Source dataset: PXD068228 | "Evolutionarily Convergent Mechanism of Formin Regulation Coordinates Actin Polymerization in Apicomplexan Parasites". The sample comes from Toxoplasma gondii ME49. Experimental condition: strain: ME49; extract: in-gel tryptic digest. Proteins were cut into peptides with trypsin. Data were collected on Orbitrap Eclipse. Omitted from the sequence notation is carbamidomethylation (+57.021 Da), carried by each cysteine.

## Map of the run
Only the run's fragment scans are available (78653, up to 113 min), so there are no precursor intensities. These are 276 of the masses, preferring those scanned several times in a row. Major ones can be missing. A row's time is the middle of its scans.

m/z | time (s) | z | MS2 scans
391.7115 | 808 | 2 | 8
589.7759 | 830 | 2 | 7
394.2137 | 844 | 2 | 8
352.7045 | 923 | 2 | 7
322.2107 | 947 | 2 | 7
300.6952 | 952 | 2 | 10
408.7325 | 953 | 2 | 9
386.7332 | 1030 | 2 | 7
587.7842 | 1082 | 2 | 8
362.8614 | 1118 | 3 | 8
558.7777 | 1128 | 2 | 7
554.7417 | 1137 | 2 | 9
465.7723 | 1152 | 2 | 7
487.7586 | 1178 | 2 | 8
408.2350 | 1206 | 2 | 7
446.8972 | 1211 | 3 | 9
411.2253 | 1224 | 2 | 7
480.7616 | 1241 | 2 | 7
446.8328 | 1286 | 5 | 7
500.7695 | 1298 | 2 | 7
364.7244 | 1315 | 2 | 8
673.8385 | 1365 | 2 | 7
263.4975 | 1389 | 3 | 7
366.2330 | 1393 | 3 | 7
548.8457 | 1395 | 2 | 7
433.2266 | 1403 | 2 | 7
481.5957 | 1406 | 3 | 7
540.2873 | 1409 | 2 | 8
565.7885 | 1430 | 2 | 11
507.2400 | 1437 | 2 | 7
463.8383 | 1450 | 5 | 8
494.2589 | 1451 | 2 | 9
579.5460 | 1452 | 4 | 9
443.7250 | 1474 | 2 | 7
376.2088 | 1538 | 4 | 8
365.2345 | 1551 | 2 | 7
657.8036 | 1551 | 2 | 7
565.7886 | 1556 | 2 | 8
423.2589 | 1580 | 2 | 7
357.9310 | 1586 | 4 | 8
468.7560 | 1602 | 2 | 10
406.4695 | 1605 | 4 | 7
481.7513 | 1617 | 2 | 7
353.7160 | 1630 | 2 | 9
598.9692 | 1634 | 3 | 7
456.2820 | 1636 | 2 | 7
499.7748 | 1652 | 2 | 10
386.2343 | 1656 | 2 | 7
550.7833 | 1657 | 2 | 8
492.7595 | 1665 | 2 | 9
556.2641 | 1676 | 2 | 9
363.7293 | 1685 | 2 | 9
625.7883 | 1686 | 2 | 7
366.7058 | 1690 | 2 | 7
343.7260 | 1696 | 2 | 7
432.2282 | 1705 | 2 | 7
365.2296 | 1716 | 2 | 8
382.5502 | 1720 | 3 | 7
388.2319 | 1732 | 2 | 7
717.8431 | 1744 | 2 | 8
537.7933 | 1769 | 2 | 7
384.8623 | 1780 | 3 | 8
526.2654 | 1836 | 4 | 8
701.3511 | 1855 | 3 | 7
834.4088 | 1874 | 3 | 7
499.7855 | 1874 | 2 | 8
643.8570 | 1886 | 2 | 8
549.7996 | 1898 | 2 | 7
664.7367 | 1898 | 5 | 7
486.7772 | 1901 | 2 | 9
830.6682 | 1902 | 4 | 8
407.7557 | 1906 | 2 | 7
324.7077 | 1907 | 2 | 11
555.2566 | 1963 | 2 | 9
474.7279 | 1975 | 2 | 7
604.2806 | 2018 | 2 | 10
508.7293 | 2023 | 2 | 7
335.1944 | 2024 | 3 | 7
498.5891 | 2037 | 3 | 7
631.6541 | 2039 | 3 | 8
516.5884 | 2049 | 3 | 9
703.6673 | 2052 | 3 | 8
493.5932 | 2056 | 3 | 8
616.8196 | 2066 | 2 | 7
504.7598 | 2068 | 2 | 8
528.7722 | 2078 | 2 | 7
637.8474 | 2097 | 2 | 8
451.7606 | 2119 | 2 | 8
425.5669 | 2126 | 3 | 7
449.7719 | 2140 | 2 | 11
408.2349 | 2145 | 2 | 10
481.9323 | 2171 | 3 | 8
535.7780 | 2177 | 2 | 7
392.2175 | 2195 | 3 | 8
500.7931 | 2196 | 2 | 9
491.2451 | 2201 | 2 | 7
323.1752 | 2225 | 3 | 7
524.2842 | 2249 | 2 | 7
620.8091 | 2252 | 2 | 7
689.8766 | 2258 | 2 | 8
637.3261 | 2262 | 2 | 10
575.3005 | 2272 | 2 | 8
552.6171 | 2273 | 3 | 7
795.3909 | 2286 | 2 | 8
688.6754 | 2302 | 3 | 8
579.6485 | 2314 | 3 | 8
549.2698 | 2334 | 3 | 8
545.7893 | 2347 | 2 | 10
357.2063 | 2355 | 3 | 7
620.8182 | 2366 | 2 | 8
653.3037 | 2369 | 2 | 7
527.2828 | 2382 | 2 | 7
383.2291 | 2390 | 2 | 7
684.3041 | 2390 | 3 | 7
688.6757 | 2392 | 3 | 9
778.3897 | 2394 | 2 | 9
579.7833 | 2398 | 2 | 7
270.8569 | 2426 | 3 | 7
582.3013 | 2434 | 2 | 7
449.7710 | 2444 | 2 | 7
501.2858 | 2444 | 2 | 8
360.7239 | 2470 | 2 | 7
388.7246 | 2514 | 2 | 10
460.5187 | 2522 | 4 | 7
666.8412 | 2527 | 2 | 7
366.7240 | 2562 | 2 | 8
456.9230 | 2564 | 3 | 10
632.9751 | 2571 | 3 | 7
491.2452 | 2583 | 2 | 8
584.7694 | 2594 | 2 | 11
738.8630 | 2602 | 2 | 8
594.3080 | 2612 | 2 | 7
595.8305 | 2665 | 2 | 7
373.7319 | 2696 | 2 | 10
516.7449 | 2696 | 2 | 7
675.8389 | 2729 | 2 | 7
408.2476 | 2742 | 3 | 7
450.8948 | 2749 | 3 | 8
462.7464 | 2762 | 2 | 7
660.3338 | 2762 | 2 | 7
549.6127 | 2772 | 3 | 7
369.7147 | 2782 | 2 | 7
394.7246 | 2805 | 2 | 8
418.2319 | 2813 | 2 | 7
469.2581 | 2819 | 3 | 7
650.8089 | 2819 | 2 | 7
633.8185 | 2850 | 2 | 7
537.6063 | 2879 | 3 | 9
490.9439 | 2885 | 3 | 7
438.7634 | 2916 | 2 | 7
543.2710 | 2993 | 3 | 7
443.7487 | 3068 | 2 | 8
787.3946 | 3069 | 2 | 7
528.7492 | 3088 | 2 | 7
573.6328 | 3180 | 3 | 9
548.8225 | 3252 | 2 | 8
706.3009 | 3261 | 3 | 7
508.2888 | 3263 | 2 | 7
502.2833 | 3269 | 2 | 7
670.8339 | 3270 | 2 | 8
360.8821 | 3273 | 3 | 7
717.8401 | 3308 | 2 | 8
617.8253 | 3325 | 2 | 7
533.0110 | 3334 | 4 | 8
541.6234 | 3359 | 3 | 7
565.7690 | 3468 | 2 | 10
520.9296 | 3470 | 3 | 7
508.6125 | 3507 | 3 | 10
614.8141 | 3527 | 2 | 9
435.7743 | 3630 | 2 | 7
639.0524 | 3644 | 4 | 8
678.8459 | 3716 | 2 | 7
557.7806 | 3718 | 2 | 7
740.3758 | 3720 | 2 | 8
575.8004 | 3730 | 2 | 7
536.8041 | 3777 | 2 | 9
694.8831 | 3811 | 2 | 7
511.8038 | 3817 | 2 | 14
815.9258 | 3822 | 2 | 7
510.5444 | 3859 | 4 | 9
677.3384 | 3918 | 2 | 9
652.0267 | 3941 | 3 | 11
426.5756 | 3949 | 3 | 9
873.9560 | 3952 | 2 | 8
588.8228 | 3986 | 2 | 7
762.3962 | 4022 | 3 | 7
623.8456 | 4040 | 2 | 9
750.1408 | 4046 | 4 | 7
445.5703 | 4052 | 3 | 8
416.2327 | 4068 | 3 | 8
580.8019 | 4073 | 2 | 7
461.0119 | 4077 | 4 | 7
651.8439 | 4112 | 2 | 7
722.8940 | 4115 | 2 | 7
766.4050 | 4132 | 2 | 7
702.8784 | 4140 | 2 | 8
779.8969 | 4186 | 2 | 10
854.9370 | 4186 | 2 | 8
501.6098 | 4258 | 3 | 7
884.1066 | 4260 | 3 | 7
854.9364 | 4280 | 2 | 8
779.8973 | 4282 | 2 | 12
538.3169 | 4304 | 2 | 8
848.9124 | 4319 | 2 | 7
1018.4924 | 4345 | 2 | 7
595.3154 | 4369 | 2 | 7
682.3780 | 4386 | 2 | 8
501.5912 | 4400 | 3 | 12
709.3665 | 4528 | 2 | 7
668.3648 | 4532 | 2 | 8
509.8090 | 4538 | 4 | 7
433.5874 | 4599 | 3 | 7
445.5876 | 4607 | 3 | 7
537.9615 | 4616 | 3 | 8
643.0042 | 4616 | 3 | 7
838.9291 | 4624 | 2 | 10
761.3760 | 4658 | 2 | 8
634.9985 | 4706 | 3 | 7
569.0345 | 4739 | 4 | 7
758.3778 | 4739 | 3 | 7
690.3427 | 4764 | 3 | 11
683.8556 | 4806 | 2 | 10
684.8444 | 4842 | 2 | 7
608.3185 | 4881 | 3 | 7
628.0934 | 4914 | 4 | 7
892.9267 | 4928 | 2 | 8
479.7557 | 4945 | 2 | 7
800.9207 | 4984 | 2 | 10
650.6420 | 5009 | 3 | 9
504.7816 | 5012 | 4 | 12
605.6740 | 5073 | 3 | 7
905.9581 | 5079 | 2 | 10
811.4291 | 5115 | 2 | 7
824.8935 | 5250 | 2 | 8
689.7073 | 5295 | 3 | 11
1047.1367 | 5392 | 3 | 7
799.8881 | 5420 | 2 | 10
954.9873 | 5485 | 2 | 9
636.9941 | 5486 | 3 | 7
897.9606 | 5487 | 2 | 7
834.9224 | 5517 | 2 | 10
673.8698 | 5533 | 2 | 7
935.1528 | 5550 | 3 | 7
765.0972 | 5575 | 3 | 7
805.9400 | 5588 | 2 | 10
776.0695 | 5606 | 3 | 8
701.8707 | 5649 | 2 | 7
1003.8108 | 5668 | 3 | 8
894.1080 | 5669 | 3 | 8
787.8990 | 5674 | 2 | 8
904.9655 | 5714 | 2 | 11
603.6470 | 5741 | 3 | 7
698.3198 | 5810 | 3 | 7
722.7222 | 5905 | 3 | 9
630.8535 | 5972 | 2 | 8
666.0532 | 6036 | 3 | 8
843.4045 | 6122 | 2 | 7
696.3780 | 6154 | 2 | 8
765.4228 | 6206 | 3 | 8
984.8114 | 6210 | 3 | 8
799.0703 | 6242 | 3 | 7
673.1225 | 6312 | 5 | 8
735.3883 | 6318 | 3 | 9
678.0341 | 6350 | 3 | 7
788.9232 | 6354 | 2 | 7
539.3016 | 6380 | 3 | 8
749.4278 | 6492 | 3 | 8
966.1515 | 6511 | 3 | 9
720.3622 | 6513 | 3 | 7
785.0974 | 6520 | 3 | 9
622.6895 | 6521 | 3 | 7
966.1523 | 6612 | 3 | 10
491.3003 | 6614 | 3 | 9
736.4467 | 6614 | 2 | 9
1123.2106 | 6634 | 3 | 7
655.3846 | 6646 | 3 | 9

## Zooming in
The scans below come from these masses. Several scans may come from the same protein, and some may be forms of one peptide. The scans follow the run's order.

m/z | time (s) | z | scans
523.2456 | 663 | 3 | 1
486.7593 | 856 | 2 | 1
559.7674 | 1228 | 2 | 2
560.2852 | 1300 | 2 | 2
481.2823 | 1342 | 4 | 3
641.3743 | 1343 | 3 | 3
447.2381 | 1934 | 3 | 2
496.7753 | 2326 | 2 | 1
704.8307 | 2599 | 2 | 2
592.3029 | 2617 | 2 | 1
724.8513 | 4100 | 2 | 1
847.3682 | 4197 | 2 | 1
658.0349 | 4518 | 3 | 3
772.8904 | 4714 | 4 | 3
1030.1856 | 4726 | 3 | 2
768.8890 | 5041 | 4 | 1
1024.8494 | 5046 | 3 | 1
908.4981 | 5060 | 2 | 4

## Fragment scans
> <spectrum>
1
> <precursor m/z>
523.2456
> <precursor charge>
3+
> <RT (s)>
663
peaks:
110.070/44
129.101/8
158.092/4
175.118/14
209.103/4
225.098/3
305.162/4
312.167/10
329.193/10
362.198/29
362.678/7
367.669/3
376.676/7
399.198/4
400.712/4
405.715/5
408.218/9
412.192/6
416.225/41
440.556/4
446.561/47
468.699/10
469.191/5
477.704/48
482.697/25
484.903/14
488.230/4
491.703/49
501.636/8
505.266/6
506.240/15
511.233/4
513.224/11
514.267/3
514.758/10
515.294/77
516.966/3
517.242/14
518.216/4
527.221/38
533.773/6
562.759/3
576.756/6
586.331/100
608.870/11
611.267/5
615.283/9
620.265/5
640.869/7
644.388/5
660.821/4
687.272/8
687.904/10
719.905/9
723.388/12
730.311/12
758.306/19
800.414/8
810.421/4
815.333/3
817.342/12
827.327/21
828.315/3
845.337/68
Leading candidate: DDDRGQASHAVSPGR
Est. probability: 99%
Fragment ions:
- immonium H, 110.070
- y1-NH3, 158.092
- y1, 175.118
- internal HA, 209.103
- internal SH, 225.098
- y3-NH3, 312.167
- y3, 329.193
- y7^2, 362.198
- y4-NH3, 399.198
- y8^2, 405.715
- y12^3, 408.218
- y4, 416.225
- y13^3, 446.561
- b9-H2O^2, 482.697
- y14^3, 484.903
- b9^2, 491.703
- y10^2, 505.266
- y5, 515.294
- prec-H2O^3, 517.242
- b10-H2O^2, 518.216
- b10^2, 527.221
- y11^2, 533.773
- b11^2, 576.756
- y6, 586.331
- b12-H2O^2, 611.267
- b12^2, 620.265
- y13-NH3^2, 660.821
- b6, 687.272
- y7, 723.388
- a7, 730.311
- b7, 758.306
- y8, 810.421
- a8, 817.342
- b8-H2O, 827.327
- b8-NH3, 828.315
- b8, 845.337

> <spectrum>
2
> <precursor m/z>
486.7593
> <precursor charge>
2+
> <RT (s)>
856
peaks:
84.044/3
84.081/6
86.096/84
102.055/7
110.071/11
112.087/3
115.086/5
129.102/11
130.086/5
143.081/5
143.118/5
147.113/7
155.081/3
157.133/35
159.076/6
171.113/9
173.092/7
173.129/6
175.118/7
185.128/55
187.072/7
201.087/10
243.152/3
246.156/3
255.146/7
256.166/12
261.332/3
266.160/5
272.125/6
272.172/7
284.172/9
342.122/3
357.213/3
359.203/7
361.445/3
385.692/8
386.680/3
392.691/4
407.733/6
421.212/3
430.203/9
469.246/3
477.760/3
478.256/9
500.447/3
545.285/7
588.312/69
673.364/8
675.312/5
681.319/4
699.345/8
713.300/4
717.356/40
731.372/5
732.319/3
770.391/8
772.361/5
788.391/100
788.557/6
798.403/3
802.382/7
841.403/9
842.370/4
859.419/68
Leading candidate: LAAETGASPR
Est. probability: 99%
Fragment ions:
- immonium E-H2O, 84.044
- immonium L/I, 86.096
- immonium E, 102.055
- immonium R-NH3, 112.087
- internal AA-CO, 115.086
- internal AA, 143.081
- a2, 157.133
- internal TG, 159.076
- internal AE-CO, 173.092
- y1, 175.118
- b2, 185.128
- internal AE, 201.087
- y2-NH3, 255.146
- b3, 256.166
- internal AAE, 272.125
- y2, 272.172
- y3, 359.203
- y8-H2O^2, 385.692
- y9-H2O^2, 421.212
- y5-H2O, 469.246
- prec-H2O^2, 477.760
- y6, 588.312
- y7-H2O, 699.345
- y7, 717.356
- y8-H2O, 770.391
- y8, 788.391
- b9, 798.403
- y9-H2O, 841.403
- y9, 859.419

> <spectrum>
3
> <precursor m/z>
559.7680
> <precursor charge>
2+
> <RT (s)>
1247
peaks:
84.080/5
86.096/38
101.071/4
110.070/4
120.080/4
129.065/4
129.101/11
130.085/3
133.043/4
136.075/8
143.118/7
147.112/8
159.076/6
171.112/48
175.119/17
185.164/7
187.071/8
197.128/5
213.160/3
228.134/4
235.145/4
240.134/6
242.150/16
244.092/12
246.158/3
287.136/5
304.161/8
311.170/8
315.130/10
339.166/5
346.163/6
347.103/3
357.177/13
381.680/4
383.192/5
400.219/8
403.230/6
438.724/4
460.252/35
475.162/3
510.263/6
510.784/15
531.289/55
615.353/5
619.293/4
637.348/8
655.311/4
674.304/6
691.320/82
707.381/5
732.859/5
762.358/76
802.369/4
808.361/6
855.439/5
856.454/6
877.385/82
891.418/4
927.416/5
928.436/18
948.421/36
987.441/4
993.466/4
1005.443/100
Leading candidate: LGADACAGVER
Est. probability: 99%
Fragment ions:
- immonium L/I, 86.096
- internal GA-CO, 101.071
- internal GA, 129.065
- immonium C(cam), 133.043
- a2, 143.118
- internal AD-CO, 159.076
- b2, 171.112
- y1, 175.119
- internal AD, 187.071
- internal AGV, 228.134
- b3, 242.150
- internal GAD, 244.092
- y2-NH3, 287.136
- y2, 304.161
- internal GADA, 315.130
- b4-H2O, 339.166
- y6^2, 346.163
- internal DAC, 347.103
- b4, 357.177
- y7^2, 381.680
- y3, 403.230
- y4, 460.252
- y5, 531.289
- y6, 691.320
- y7, 762.358
- y8, 877.385
- y9, 948.421
- y10, 1005.443

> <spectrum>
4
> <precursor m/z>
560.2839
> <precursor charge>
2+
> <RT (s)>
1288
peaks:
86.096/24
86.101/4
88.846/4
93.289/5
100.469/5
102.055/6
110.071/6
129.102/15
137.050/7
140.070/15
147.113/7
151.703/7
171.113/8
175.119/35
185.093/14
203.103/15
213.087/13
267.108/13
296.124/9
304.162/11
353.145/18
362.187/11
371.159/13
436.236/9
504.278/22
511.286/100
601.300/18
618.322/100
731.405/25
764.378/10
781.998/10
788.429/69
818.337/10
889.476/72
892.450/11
Leading candidate: ETTGLNTVER
Est. probability: 99%
Fragment ions:
- immonium L/I, 86.096
- a1, 102.055
- internal GL, 171.113
- y1, 175.119
- a2, 203.103
- b2-H2O, 213.087
- y2, 304.162
- b4-H2O, 371.159
- y8-H2O^2, 436.236
- y4, 504.278
- y5-NH3, 601.300
- y5, 618.322
- y6, 731.405
- y7, 788.429
- y8, 889.476

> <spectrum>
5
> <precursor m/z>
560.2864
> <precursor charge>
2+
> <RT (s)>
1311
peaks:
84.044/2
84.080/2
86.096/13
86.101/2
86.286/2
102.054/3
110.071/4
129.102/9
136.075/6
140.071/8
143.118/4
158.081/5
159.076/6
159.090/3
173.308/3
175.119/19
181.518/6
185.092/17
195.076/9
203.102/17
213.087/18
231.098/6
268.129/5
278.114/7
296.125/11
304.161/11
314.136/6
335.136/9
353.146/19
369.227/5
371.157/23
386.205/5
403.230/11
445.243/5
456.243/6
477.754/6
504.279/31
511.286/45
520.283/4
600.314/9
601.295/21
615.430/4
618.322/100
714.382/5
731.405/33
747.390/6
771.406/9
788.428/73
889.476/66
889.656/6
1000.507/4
The same precursor as scan 4 and at about the same time. The peaks in common include that scan's y1, y2, y4, y5, y6, y7 and y8.
Leading candidate: ETTGLNTVER
Est. probability: 99%
Fragment ions:
- immonium E-H2O, 84.044
- immonium L/I, 86.096
- a1, 102.054
- internal TG, 159.076
- y1, 175.119
- a2, 203.102
- b2-H2O, 213.087
- b2, 231.098
- y2, 304.161
- b3-H2O, 314.136
- b4-H2O, 371.157
- y3-NH3, 386.205
- y3, 403.230
- y8^2, 445.243
- y4, 504.279
- y5-H2O, 600.314
- y5-NH3, 601.295
- y5, 618.322
- y6-NH3, 714.382
- y6, 731.405
- y7-NH3, 771.406
- y7, 788.428
- y8, 889.476

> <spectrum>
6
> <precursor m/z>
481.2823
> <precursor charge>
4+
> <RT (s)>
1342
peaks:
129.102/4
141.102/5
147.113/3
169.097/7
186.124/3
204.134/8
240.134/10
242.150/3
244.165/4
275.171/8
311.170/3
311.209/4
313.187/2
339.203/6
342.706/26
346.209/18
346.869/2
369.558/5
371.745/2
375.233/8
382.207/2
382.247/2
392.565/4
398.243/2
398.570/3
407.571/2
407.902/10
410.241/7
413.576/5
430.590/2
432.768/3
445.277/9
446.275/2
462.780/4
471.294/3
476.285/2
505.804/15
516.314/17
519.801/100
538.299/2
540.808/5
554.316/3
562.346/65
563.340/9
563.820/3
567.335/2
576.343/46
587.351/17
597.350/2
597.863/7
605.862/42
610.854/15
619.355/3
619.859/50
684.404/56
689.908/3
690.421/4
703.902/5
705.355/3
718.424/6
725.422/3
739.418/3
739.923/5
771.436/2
Leading candidate: SSPKAK[Trimethyl]SPVNLSPAAVAAGK
Est. probability: 50%
Alternative assignments: SSPK[Trimethyl]AKSPVNLSPAAVAAGK (35%)
Fragment ions (best match):
- y1-H2O, 129.102
- internal PA-CO, 141.102
- y1, 147.113
- internal PA, 169.097
- y2-H2O, 186.124
- y2, 204.134
- internal PAA, 240.134
- internal AAV, 242.150
- y3, 275.171
- internal PVN, 311.170
- internal SPK, 313.187
- internal PAAV, 339.203
- y8^2, 342.706
- y4, 346.209
- b10^3, 346.869
- b4-H2O, 382.207
- internal PAAVA, 410.241
- b12^3, 413.576
- y5, 445.277
- b9^2, 462.780
- y6, 516.314
- b10^2, 519.801
- y12-NH3^2, 540.808
- b11-H2O^2, 567.335
- b11^2, 576.343
- y7, 587.351
- b12-H2O^2, 610.854
- b12^2, 619.859
- y8, 684.404
- b14^2, 703.902
- b15^2, 739.418
- b15^2+i, 739.923
- y9, 771.436

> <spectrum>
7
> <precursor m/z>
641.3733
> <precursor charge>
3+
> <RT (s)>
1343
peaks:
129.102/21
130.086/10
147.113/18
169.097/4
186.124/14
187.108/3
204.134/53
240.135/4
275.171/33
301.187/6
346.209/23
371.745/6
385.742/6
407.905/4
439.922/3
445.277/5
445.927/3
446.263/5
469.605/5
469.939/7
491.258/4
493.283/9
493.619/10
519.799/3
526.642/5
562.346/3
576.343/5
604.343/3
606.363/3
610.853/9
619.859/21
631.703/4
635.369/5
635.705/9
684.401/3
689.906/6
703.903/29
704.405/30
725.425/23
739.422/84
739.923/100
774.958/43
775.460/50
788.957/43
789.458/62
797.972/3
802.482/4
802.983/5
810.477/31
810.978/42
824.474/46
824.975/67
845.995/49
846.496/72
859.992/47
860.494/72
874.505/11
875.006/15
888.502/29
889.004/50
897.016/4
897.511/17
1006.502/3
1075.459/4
Leading candidate: SSPK[Trimethyl]AKSPVNLSPAAVAAGK
Est. probability: 20%
Alternative assignments: SSPKAK[Trimethyl]SPVNLSPAAVAAGK (15%)
Fragment ions (best match):
- y1-H2O, 129.102
- y1-NH3, 130.086
- y1, 147.113
- y2-H2O, 186.124
- y2-NH3, 187.108
- y2, 204.134
- internal PAA, 240.135
- y3, 275.171
- y4, 346.209
- y5, 445.277
- b10^2, 519.799
- b11^2, 576.343
- b12-H2O^2, 610.853
- b12^2, 619.859
- prec-H2O^3, 635.369
- prec-NH3^3, 635.705
- y8, 684.401
- b14^2, 703.903
- b14^2+i, 704.405
- b15^2, 739.422
- b15^2+i, 739.923
- b16^2, 788.957
- b16^2+i, 789.458
- b17^2, 824.474
- b17^2+i, 824.975
- b18^2, 859.992
- b18^2+i, 860.494
- b19^2, 888.502
- b19^2+i, 889.004

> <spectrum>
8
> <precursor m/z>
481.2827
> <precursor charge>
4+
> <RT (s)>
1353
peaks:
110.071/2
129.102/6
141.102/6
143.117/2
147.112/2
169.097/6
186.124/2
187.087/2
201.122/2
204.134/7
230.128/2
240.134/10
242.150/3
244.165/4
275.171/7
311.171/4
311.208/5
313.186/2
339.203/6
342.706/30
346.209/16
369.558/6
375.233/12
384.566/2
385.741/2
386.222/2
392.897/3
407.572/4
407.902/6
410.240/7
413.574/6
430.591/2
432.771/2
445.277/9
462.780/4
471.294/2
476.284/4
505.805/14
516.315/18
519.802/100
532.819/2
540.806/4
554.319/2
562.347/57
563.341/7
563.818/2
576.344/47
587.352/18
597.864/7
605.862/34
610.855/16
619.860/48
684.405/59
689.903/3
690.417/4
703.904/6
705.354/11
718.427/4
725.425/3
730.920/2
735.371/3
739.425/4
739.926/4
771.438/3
Leading candidate: SSPKAK[Trimethyl]SPVNLSPAAVAAGK
Est. probability: 40%
Alternative assignments: SSPK[Trimethyl]AKSPVNLSPAAVAAGK (40%)
Fragment ions (best match):
- y1-H2O, 129.102
- internal PA-CO, 141.102
- y1, 147.112
- internal PA, 169.097
- y2-H2O, 186.124
- internal LS, 201.122
- y2, 204.134
- internal PAA, 240.134
- internal AAV, 242.150
- y3, 275.171
- internal PVN, 311.171
- internal SPK, 313.186
- internal PAAV, 339.203
- y8^2, 342.706
- y4, 346.209
- b11^3, 384.566
- y9^2, 386.222
- internal PAAVA, 410.240
- b12^3, 413.574
- y5, 445.277
- b9^2, 462.780
- y6, 516.315
- b10^2, 519.802
- y12-NH3^2, 540.806
- b11^2, 576.344
- y7, 587.352
- b12-H2O^2, 610.855
- b12^2, 619.860
- y8, 684.405
- b14^2, 703.904
- b15^2, 739.425
- b15^2+i, 739.926
- y9, 771.438

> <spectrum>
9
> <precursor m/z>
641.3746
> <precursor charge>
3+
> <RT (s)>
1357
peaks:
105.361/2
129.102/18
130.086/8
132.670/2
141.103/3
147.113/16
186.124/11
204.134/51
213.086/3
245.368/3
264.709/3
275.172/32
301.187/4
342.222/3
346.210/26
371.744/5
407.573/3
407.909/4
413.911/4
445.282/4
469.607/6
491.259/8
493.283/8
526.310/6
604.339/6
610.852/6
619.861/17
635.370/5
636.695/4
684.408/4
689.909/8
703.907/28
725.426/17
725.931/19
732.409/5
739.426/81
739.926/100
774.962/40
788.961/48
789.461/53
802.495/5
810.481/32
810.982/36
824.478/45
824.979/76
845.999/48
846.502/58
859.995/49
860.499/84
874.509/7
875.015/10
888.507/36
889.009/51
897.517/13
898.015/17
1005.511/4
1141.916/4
Leading candidate: SSPK[Trimethyl]AKSPVNLSPAAVAAGK
Est. probability: 20%
Alternative assignments: SSPKAK[Trimethyl]SPVNLSPAAVAAGK (15%)
Fragment ions (best match):
- y1-H2O, 129.102
- y1-NH3, 130.086
- y1, 147.113
- y2-H2O, 186.124
- y2, 204.134
- y3, 275.172
- y4, 346.210
- y5, 445.282
- b12-H2O^2, 610.852
- b12^2, 619.861
- prec-H2O^3, 635.370
- y8, 684.408
- b14^2, 703.907
- y16-NH3^2, 732.409
- b15^2, 739.426
- b15^2+i, 739.926
- b16^2, 788.961
- b16^2+i, 789.461
- b17^2, 824.478
- b17^2+i, 824.979
- b18^2, 859.995
- b18^2+i, 860.499
- b19^2, 888.507
- b19^2+i, 889.009

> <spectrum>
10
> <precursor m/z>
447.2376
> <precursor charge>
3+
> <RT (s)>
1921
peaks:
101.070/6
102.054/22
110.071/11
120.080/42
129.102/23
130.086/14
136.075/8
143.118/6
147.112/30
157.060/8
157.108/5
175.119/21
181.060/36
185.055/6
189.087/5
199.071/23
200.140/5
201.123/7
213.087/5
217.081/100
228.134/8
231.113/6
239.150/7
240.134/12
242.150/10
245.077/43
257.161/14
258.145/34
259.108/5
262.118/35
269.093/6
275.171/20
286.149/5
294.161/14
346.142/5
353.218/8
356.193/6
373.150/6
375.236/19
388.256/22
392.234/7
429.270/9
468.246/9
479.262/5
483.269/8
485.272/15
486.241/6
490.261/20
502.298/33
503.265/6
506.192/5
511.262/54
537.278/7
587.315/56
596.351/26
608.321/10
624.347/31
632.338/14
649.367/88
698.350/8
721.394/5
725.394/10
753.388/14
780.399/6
Leading candidate: REPAGLEPDSLR
Est. probability: 99%
Fragment ions:
- immonium E, 102.054
- y1-H2O, 157.108
- y1, 175.119
- internal AGL, 242.150
- b2, 286.149
- y5^2, 294.161
- y3, 375.236
- internal PAGLE, 468.246
- a5, 483.269
- y4, 490.261
- b5, 511.262
- y5, 587.315
- a6, 596.351
- b6, 624.347
- y6-H2O, 698.350
- a7, 725.394
- b7, 753.388

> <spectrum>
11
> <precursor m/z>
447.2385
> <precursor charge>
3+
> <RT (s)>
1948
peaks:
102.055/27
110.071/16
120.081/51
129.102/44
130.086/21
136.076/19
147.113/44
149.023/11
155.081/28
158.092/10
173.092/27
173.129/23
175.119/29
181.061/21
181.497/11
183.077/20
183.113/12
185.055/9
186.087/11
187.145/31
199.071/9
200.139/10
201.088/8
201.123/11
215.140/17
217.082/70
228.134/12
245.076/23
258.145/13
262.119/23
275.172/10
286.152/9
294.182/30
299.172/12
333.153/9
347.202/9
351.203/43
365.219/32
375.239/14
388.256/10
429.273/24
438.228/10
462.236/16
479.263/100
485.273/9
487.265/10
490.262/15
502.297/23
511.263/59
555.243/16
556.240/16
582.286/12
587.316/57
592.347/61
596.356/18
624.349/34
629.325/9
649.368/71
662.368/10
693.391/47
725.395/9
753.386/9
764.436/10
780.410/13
Same precursor as scan 10 and at about the same time. The peaks in common include scan 10's b2, b5, b6, b7, y1, y3, y4 and y5.
Leading candidate: REPAGLEPDSLR
Est. probability: 99%
Fragment ions:
- immonium E, 102.055
- y1-NH3, 158.092
- y1, 175.119
- b2, 286.152
- y3, 375.239
- y4, 490.262
- b5, 511.263
- y5, 587.316
- a6, 596.356
- b6, 624.349
- a7, 725.395
- b7, 753.386

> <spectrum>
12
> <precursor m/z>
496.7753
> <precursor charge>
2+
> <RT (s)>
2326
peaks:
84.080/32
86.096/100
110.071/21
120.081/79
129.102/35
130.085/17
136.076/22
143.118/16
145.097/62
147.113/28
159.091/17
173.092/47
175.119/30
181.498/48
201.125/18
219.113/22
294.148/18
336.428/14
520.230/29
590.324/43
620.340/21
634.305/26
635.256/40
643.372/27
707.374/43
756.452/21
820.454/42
Leading candidate: TALSLNVM[Oxidation]K
Est. probability: 99%
Fragment ions:
- immonium K-NH3, 84.080
- immonium L/I, 86.096
- y1-H2O, 129.102
- y1-NH3, 130.085
- a2, 145.097
- y1, 147.113
- b2, 173.092
- internal LS, 201.125
- y2, 294.148
- y5, 620.340
- y6-CH4SO, 643.372
- y6, 707.374
- y7, 820.454

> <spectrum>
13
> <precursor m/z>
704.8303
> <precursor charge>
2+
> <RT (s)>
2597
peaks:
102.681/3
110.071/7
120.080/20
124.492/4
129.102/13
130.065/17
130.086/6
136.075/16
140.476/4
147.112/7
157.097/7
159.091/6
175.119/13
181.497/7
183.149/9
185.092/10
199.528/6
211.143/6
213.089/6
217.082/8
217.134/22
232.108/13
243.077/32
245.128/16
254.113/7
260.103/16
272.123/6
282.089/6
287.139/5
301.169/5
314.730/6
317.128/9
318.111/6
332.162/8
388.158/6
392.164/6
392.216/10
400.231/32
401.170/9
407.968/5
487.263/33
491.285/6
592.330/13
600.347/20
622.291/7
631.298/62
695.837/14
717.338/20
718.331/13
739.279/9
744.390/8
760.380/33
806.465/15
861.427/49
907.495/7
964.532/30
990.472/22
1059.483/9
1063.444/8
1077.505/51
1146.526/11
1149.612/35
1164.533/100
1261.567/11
Leading candidate: FPSSETCLSPAGR
Est. probability: 99%
Fragment ions:
- immonium F, 120.080
- internal PS-CO, 157.097
- y1, 175.119
- internal PS, 185.092
- internal SE, 217.082
- a2, 217.134
- b2, 245.128
- internal PSS-H2O, 254.113
- internal PSS, 272.123
- b3, 332.162
- y4, 400.231
- internal PSSE, 401.170
- y5, 487.263
- y6, 600.347
- y12-H2O^2, 622.291
- y12^2, 631.298
- y7, 760.380
- y8, 861.427
- y9, 990.472
- y10-H2O, 1059.483
- y10, 1077.505
- y11-H2O, 1146.526
- y11, 1164.533

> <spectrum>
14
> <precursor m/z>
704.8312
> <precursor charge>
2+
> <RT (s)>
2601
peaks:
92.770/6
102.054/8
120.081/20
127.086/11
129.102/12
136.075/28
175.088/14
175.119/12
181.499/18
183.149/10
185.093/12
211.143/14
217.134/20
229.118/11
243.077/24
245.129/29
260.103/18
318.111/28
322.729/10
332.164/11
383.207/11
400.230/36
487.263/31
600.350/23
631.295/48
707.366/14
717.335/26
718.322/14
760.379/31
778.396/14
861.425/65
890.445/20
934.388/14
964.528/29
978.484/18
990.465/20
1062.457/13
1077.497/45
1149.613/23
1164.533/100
The same precursor as scan 13 and at about the same time. Recurring here: that scan's y5, y6, y7, y8, y9, y10, y11 and y12^2.
Leading candidate: FPSSETCLSPAGR
Est. probability: 99%
Fragment ions:
- immonium E, 102.054
- immonium F, 120.081
- y1, 175.119
- internal PS, 185.093
- a2, 217.134
- b2, 245.129
- b3, 332.164
- y4-NH3, 383.207
- y4, 400.230
- y5, 487.263
- y6, 600.350
- y12^2, 631.295
- y7, 760.379
- y8, 861.425
- y9, 990.465
- y10, 1077.497
- y11, 1164.533

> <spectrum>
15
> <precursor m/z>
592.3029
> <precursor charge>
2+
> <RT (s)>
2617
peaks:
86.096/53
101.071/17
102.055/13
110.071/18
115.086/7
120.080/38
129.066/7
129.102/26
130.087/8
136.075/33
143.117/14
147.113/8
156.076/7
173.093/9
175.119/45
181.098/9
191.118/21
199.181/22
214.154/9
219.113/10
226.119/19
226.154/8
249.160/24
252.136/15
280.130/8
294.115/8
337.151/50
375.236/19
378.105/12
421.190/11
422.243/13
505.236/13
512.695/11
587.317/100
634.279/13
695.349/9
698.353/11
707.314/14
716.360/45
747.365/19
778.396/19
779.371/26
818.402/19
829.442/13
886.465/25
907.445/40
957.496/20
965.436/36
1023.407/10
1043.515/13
Compared with scan 10, this peptide measures about 156.10 Da lighter. The peaks in common include scan 10's y1, y3 and y5.
Leading candidate: EPAGLEPDSLR
Est. probability: 99%
Fragment ions:
- immonium L/I, 86.096
- a1, 102.055
- y1, 175.119
- internal PAG, 226.119
- b3-H2O, 280.130
- b4-H2O, 337.151
- y3, 375.236
- y5, 587.317
- y6-H2O, 698.353
- y6, 716.360
- y7, 829.442
- y8, 886.465
- y9, 957.496

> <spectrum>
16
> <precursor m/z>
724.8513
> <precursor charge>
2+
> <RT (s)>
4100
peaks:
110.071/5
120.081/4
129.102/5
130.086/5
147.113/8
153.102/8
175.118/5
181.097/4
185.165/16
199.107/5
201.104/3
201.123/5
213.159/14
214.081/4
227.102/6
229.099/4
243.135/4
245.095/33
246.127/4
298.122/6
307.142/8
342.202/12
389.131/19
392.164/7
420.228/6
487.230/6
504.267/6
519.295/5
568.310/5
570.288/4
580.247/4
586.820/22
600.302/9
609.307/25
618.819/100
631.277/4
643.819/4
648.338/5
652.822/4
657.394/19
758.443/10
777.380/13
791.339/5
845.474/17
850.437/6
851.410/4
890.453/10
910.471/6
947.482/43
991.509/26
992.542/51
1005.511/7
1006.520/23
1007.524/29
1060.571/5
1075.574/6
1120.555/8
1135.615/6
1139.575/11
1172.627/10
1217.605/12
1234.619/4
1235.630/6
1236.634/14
Leading candidate: GSSPETLEEVLCK
Est. probability: 99%
Fragment ions:
- y1-H2O, 129.102
- y1-NH3, 130.086
- y1, 147.113
- b3-H2O, 214.081
- y2, 307.142
- internal EVL, 342.202
- y3, 420.228
- y4, 519.295
- y10-H2O^2, 600.302
- y10^2, 609.307
- y11-H2O^2, 643.819
- y5, 648.338
- y11^2, 652.822
- y6, 777.380
- y8, 991.509
- y9, 1120.555
- y10, 1217.605
Probably co-isolated: IVPM[Oxidation]FSTPNVTVK, 2+, precursor 724.89. Ions: b2 213.159, y6 657.394, y7 758.443, y8 845.474, y9 992.542, y10 1139.575, y11 1236.634

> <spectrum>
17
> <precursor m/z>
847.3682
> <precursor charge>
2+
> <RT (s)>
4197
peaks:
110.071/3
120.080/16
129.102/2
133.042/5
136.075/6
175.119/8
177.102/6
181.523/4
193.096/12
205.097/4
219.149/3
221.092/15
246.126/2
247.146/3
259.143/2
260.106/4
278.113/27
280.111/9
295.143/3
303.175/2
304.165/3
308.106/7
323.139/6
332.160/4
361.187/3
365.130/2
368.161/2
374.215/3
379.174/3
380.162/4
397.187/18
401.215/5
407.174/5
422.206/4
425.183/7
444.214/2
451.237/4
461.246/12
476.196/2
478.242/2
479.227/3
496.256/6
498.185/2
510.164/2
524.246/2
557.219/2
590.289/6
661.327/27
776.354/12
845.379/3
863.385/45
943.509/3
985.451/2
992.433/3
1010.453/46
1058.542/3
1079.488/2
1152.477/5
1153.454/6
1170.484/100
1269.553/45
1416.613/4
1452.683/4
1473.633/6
Leading candidate: GYGFVCFSDAESAQR
Est. probability: 99%
Fragment ions:
- immonium F, 120.080
- immonium C(cam), 133.042
- immonium Y, 136.075
- y1, 175.119
- internal GF-CO, 177.102
- a2, 193.096
- internal GF, 205.097
- internal FV-CO, 219.149
- b2, 221.092
- internal FV, 247.146
- b3-H2O, 260.106
- b3, 278.113
- internal CF-CO, 280.111
- y2, 303.175
- internal GFV, 304.165
- internal CF, 308.106
- internal YGF, 368.161
- y3, 374.215
- a4, 397.187
- b4-H2O, 407.174
- b4, 425.183
- y4, 461.246
- a5, 496.256
- internal CFSD, 510.164
- b5, 524.246
- y5, 590.289
- y6, 661.327
- y7, 776.354
- y8-H2O, 845.379
- y8, 863.385
- y9-H2O, 992.433
- y9, 1010.453
- y10-H2O, 1152.477
- y10-NH3, 1153.454
- y10, 1170.484
- y11, 1269.553
- y12, 1416.613
- y13, 1473.633

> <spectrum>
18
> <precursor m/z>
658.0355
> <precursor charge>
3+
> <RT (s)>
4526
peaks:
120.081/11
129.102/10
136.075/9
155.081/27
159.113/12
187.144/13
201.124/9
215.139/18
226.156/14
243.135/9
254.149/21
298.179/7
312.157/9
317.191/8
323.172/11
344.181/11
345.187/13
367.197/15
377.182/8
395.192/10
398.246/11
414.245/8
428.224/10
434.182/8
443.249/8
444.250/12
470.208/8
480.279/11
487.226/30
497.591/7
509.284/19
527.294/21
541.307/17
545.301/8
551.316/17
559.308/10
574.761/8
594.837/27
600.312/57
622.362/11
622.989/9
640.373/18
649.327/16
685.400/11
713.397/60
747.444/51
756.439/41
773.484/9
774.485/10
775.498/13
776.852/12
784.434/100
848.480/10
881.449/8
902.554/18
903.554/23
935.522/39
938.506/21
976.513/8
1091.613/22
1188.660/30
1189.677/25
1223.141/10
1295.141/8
Leading candidate: RGSADLLAPGVSTPVALGYK
Est. probability: 99%
Fragment ions:
- y1-H2O, 129.102
- immonium Y, 136.075
- internal PG, 155.081
- internal PGV, 254.149
- internal TPV, 298.179
- y3, 367.197
- b5-NH3, 470.208
- y4, 480.279
- b5, 487.226
- y10-NH3^2, 509.284
- y5, 551.316
- y12^2, 594.837
- b6, 600.312
- a7, 685.400
- b7, 713.397
- y7, 747.444
- a8, 756.439
- b8, 784.434
- y8, 848.480
- y9, 935.522
- b10, 938.506
- y11, 1091.613
- y12, 1188.660

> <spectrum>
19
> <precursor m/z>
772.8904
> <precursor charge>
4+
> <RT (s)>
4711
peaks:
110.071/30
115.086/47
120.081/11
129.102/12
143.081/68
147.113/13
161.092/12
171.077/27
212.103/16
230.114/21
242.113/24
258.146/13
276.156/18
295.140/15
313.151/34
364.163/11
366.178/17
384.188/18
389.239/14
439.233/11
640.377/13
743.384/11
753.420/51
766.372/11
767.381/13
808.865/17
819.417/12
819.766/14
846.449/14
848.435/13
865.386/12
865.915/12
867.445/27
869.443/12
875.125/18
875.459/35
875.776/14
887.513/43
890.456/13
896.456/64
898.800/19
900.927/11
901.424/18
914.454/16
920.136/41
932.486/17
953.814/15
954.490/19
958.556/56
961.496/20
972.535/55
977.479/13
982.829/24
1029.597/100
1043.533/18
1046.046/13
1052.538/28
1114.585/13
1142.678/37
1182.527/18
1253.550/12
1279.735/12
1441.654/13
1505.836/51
Leading candidate: AASTASGSVEHM[Oxidation]PQNVPEHLAALGTNLLEK
Est. probability: 99%
Fragment ions:
- immonium H, 110.071
- a2, 115.086
- y1-H2O, 129.102
- b2, 143.081
- y1, 147.113
- b3-H2O, 212.103
- b3, 230.114
- y2-H2O, 258.146
- y2, 276.156
- b4-H2O, 313.151
- internal PEH, 364.163
- internal VEH, 366.178
- b5-H2O, 384.188
- y3, 389.239
- internal PQNV, 439.233
- y12^2, 640.377
- y20^3, 743.384
- y14^2, 753.420
- y22^3, 819.417
- y23^3, 848.435
- y24^3, 867.445
- y8, 887.513
- y25^3, 896.456
- y26^3, 920.136
- y27^3, 953.814
- y9, 958.556
- y18^2, 972.535
- y28^3, 982.829
- y10, 1029.597
- y19^2, 1046.046
- y20^2, 1114.585
- y11, 1142.678
- y12, 1279.735
- y14, 1505.836

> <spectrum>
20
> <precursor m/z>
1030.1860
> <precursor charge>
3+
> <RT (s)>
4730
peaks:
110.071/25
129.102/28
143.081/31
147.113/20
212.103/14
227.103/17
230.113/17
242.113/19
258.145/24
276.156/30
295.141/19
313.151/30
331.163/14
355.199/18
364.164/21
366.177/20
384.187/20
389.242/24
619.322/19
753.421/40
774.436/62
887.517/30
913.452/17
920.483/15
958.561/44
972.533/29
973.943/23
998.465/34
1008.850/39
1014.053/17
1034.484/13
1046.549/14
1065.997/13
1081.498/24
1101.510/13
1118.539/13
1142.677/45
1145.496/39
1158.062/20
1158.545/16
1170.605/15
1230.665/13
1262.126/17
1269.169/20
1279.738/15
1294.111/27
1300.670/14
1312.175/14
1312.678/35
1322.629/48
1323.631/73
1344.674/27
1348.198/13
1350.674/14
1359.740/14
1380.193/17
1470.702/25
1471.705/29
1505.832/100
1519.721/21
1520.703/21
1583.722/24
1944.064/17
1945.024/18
Same neutral mass as scan 19, in a different charge state and at about the same time. The peaks in common include that scan's y3, y8, y9, y11, y12, y14, y14^2 and y18^2.
Leading candidate: AASTASGSVEHM[Oxidation]PQNVPEHLAALGTNLLEK
Est. probability: 99%
Fragment ions:
- immonium H, 110.071
- y1-H2O, 129.102
- b2, 143.081
- y1, 147.113
- b3-H2O, 212.103
- internal PE, 227.103
- b3, 230.113
- y2-H2O, 258.145
- y2, 276.156
- b4-H2O, 313.151
- b4, 331.163
- internal PEH, 364.164
- internal VEH, 366.177
- b5-H2O, 384.187
- y3, 389.242
- internal PEHLAA, 619.322
- y14^2, 753.421
- y7, 774.436
- y8, 887.517
- y9, 958.561
- y18^2, 972.533
- b19^2, 973.943
- b11, 998.465
- prec-CH4SO^3, 1008.850
- b21^2, 1065.997
- b12-CH4SO, 1081.498
- b22^2, 1101.510
- y11, 1142.677
- b12, 1145.496
- b23^2, 1158.062
- y21-NH3^2, 1170.605
- y12, 1279.738
- b26^2, 1294.111
- y24^2, 1300.670
- b27^2, 1350.674
- b29^2, 1471.705
- y14, 1505.832
- b16-CH4SO, 1519.721
- b16, 1583.722
- y18, 1944.064

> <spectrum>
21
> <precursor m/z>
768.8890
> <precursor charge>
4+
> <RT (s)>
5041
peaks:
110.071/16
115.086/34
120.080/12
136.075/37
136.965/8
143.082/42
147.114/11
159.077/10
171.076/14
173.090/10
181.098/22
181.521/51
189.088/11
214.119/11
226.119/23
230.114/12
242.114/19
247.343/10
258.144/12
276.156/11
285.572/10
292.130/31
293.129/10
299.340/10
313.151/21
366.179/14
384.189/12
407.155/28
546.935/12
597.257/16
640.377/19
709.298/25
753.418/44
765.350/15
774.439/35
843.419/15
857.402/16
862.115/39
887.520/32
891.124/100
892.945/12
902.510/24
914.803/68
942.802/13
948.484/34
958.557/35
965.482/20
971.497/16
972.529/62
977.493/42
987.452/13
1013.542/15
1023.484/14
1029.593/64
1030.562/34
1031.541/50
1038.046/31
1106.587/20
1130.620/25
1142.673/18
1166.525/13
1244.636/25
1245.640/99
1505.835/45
Relative to scan 19, this peptide measures about 16.01 Da lighter. Shared peaks include scan 19's y8, y9, y10, y11, y12^2, y14, y14^2 and y18^2. Shifted by that mass, divided by the ion's charge: scan 19's y19^2 to 1038.046, y20^2 to 1106.587, y24^3 to 862.115, y25^3 to 891.124, y26^3 to 914.803.
Leading candidate: AASTASGSVEHMPQNVPEHLAALGTNLLEK
Est. probability: 99%
Fragment ions:
- immonium H, 110.071
- a2, 115.086
- b2, 143.082
- y1, 147.114
- internal AS, 159.077
- internal ST-H2O, 171.076
- internal ST, 189.088
- internal NV, 214.119
- internal PQ, 226.119
- b3, 230.114
- y2-H2O, 258.144
- y2, 276.156
- b4-H2O, 313.151
- internal VEH, 366.179
- b5-H2O, 384.189
- y12^2, 640.377
- y14^2, 753.418
- y7, 774.439
- y24^3, 862.115
- y8, 887.520
- y25^3, 891.124
- y26^3, 914.803
- y27^3, 948.484
- y9, 958.557
- y18^2, 972.529
- y28^3, 977.493
- y10, 1029.593
- y19^2, 1038.046
- y20^2, 1106.587
- y11, 1142.673
- y14, 1505.835

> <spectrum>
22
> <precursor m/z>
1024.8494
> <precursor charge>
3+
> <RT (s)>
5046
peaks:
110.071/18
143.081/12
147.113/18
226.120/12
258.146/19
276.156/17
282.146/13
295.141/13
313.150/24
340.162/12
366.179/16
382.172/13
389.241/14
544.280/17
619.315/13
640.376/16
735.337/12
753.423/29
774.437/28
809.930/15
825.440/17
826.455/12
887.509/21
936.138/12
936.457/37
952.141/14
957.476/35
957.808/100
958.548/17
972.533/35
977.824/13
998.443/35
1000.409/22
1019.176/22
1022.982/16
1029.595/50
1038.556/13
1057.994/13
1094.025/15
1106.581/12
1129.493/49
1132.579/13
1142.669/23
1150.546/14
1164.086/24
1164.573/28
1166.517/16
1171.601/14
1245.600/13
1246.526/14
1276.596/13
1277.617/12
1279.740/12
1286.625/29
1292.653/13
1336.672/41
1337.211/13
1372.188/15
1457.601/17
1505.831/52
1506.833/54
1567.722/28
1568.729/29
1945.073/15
The same neutral mass as scan 21, at another charge and at about the same time. The peaks in common include that scan's y9, y10, y11, y12^2, y14, y14^2, y18^2 and y20^2.
Leading candidate: AASTASGSVEHMPQNVPEHLAALGTNLLEK
Est. probability: 99%
Fragment ions:
- immonium H, 110.071
- b2, 143.081
- y1, 147.113
- internal PQ, 226.120
- y2-H2O, 258.146
- y2, 276.156
- b4-H2O, 313.150
- internal PQN, 340.162
- internal VEH, 366.179
- y3, 389.241
- internal PEHLAA, 619.315
- y12^2, 640.376
- y14^2, 753.423
- y7, 774.437
- y8, 887.509
- y9, 958.548
- y18^2, 972.533
- b11, 998.443
- prec-NH3^3, 1019.176
- y10, 1029.595
- b21^2, 1057.994
- y20^2, 1106.581
- b12, 1129.493
- y11, 1142.669
- b26-NH3^2, 1277.617
- y12, 1279.740
- y24^2, 1292.653
- y14, 1505.831
- y14+i, 1506.833
- b16, 1567.722
- b16+i, 1568.729

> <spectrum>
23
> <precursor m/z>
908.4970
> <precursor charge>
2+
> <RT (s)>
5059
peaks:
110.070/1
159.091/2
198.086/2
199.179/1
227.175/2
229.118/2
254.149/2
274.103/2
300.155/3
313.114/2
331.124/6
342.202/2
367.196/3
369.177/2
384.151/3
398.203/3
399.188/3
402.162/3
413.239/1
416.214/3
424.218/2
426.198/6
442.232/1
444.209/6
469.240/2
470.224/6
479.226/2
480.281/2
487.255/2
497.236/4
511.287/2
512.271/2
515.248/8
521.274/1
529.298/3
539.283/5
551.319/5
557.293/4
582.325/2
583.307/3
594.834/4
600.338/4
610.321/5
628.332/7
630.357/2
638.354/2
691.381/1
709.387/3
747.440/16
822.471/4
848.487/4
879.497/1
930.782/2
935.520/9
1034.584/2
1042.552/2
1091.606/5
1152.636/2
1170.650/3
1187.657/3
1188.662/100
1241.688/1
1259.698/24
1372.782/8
Compared with scan 18, the neutral mass is about 156.11 Da lighter. The peaks in common include that scan's y4, y5, y7, y8, y9, y11, y12 and y12^2. Shifted by that mass: scan 18's b5 to 331.124 (b4 here), b6 to 444.209 (b5 here), b7 to 557.293 (b6 here), b8 to 628.332 (b7 here).
Leading candidate: GSADLLAPGVSTPVALGYK
Est. probability: 99%
Fragment ions:
- b3-H2O, 198.086
- internal LL-CO, 199.179
- internal LL, 227.175
- internal DL, 229.118
- internal PGV, 254.149
- internal SAD, 274.103
- internal ADL, 300.155
- b4-H2O, 313.114
- b4, 331.124
- internal DLL, 342.202
- y3, 367.196
- internal ADLL, 413.239
- a5, 416.214
- b5-H2O, 426.198
- internal PGVST, 442.232
- b5, 444.209
- y4, 480.281
- a6, 529.298
- b6-H2O, 539.283
- y5, 551.319
- b6, 557.293
- y12^2, 594.834
- a7, 600.338
- b7-H2O, 610.321
- b7, 628.332
- y13^2, 630.357
- y7, 747.440
- y8, 848.487
- y9, 935.520
- y10, 1034.584
- y11, 1091.606
- y12-H2O, 1170.650
- y12, 1188.662
- y13-H2O, 1241.688
- y13, 1259.698
- y14, 1372.782

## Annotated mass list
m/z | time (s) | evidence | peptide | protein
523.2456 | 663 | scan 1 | DDDRGQASHAVSPGR | RNA recognition motif-containing protein (A0A125YP27)
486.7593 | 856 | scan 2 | LAAETGASPR | RNA recognition motif-containing protein (A0A125YP27)
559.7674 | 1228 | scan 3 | LGADACAGVER | RNA recognition motif-containing protein (A0A125YP27)
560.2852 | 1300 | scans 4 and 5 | ETTGLNTVER | RNA recognition motif-containing protein (A0A125YP27)
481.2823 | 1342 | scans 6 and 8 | SSPKAK[Trimethyl]SPVNLSPAAVAAGK (site uncertain) | Uncharacterized protein (A0A125YYN9)
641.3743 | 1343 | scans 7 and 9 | SSPK[Trimethyl]AKSPVNLSPAAVAAGK (only a guess) | Uncharacterized protein (A0A125YYN9), if the peptide is right
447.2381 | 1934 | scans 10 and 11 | REPAGLEPDSLR | RNA recognition motif-containing protein (A0A125YP27)
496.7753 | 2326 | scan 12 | TALSLNVM[Oxidation]K | RNA recognition motif-containing protein (A0A125YP27)
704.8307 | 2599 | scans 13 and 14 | FPSSETCLSPAGR | RNA recognition motif-containing protein (A0A125YP27)
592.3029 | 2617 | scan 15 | EPAGLEPDSLR | RNA recognition motif-containing protein (A0A125YP27)
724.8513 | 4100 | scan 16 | GSSPETLEEVLCK | RNA recognition motif-containing protein (A0A125YP27)
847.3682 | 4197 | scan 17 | GYGFVCFSDAESAQR | RNA recognition motif-containing protein (A0A125YP27)
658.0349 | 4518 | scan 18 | RGSADLLAPGVSTPVALGYK | Uncharacterized protein (A0A125YYN9)
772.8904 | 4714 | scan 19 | AASTASGSVEHM[Oxidation]PQNVPEHLAALGTNLLEK | Uncharacterized protein (A0A125YYN9)
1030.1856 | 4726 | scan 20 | AASTASGSVEHM[Oxidation]PQNVPEHLAALGTNLLEK | Uncharacterized protein (A0A125YYN9)
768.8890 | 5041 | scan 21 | AASTASGSVEHMPQNVPEHLAALGTNLLEK | Uncharacterized protein (A0A125YYN9)
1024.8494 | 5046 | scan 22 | AASTASGSVEHMPQNVPEHLAALGTNLLEK | Uncharacterized protein (A0A125YYN9)
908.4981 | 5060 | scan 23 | GSADLLAPGVSTPVALGYK | Uncharacterized protein (A0A125YYN9)

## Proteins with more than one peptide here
- Scans 1, 2, 3, 4, 5, 10, 11, 12, 13, 14, 15, 16 and 17: 10 peptides of RNA recognition motif-containing protein (TGME49_320100, A0A125YP27). These scans cover residues 95-107, 118-127, 132-154, 159-171, 226-244, 286-300 and 331-345 of its 1216 residues.
- Scans 6, 8, 18, 19, 20, 21, 22 and 23: 4 peptides of Uncharacterized protein (TGME49_308860, A0A125YYN9). These scans cover residues 506-525, 582-611 and 629-648 of its 654 residues. Scans 7 and 9 may belong here too.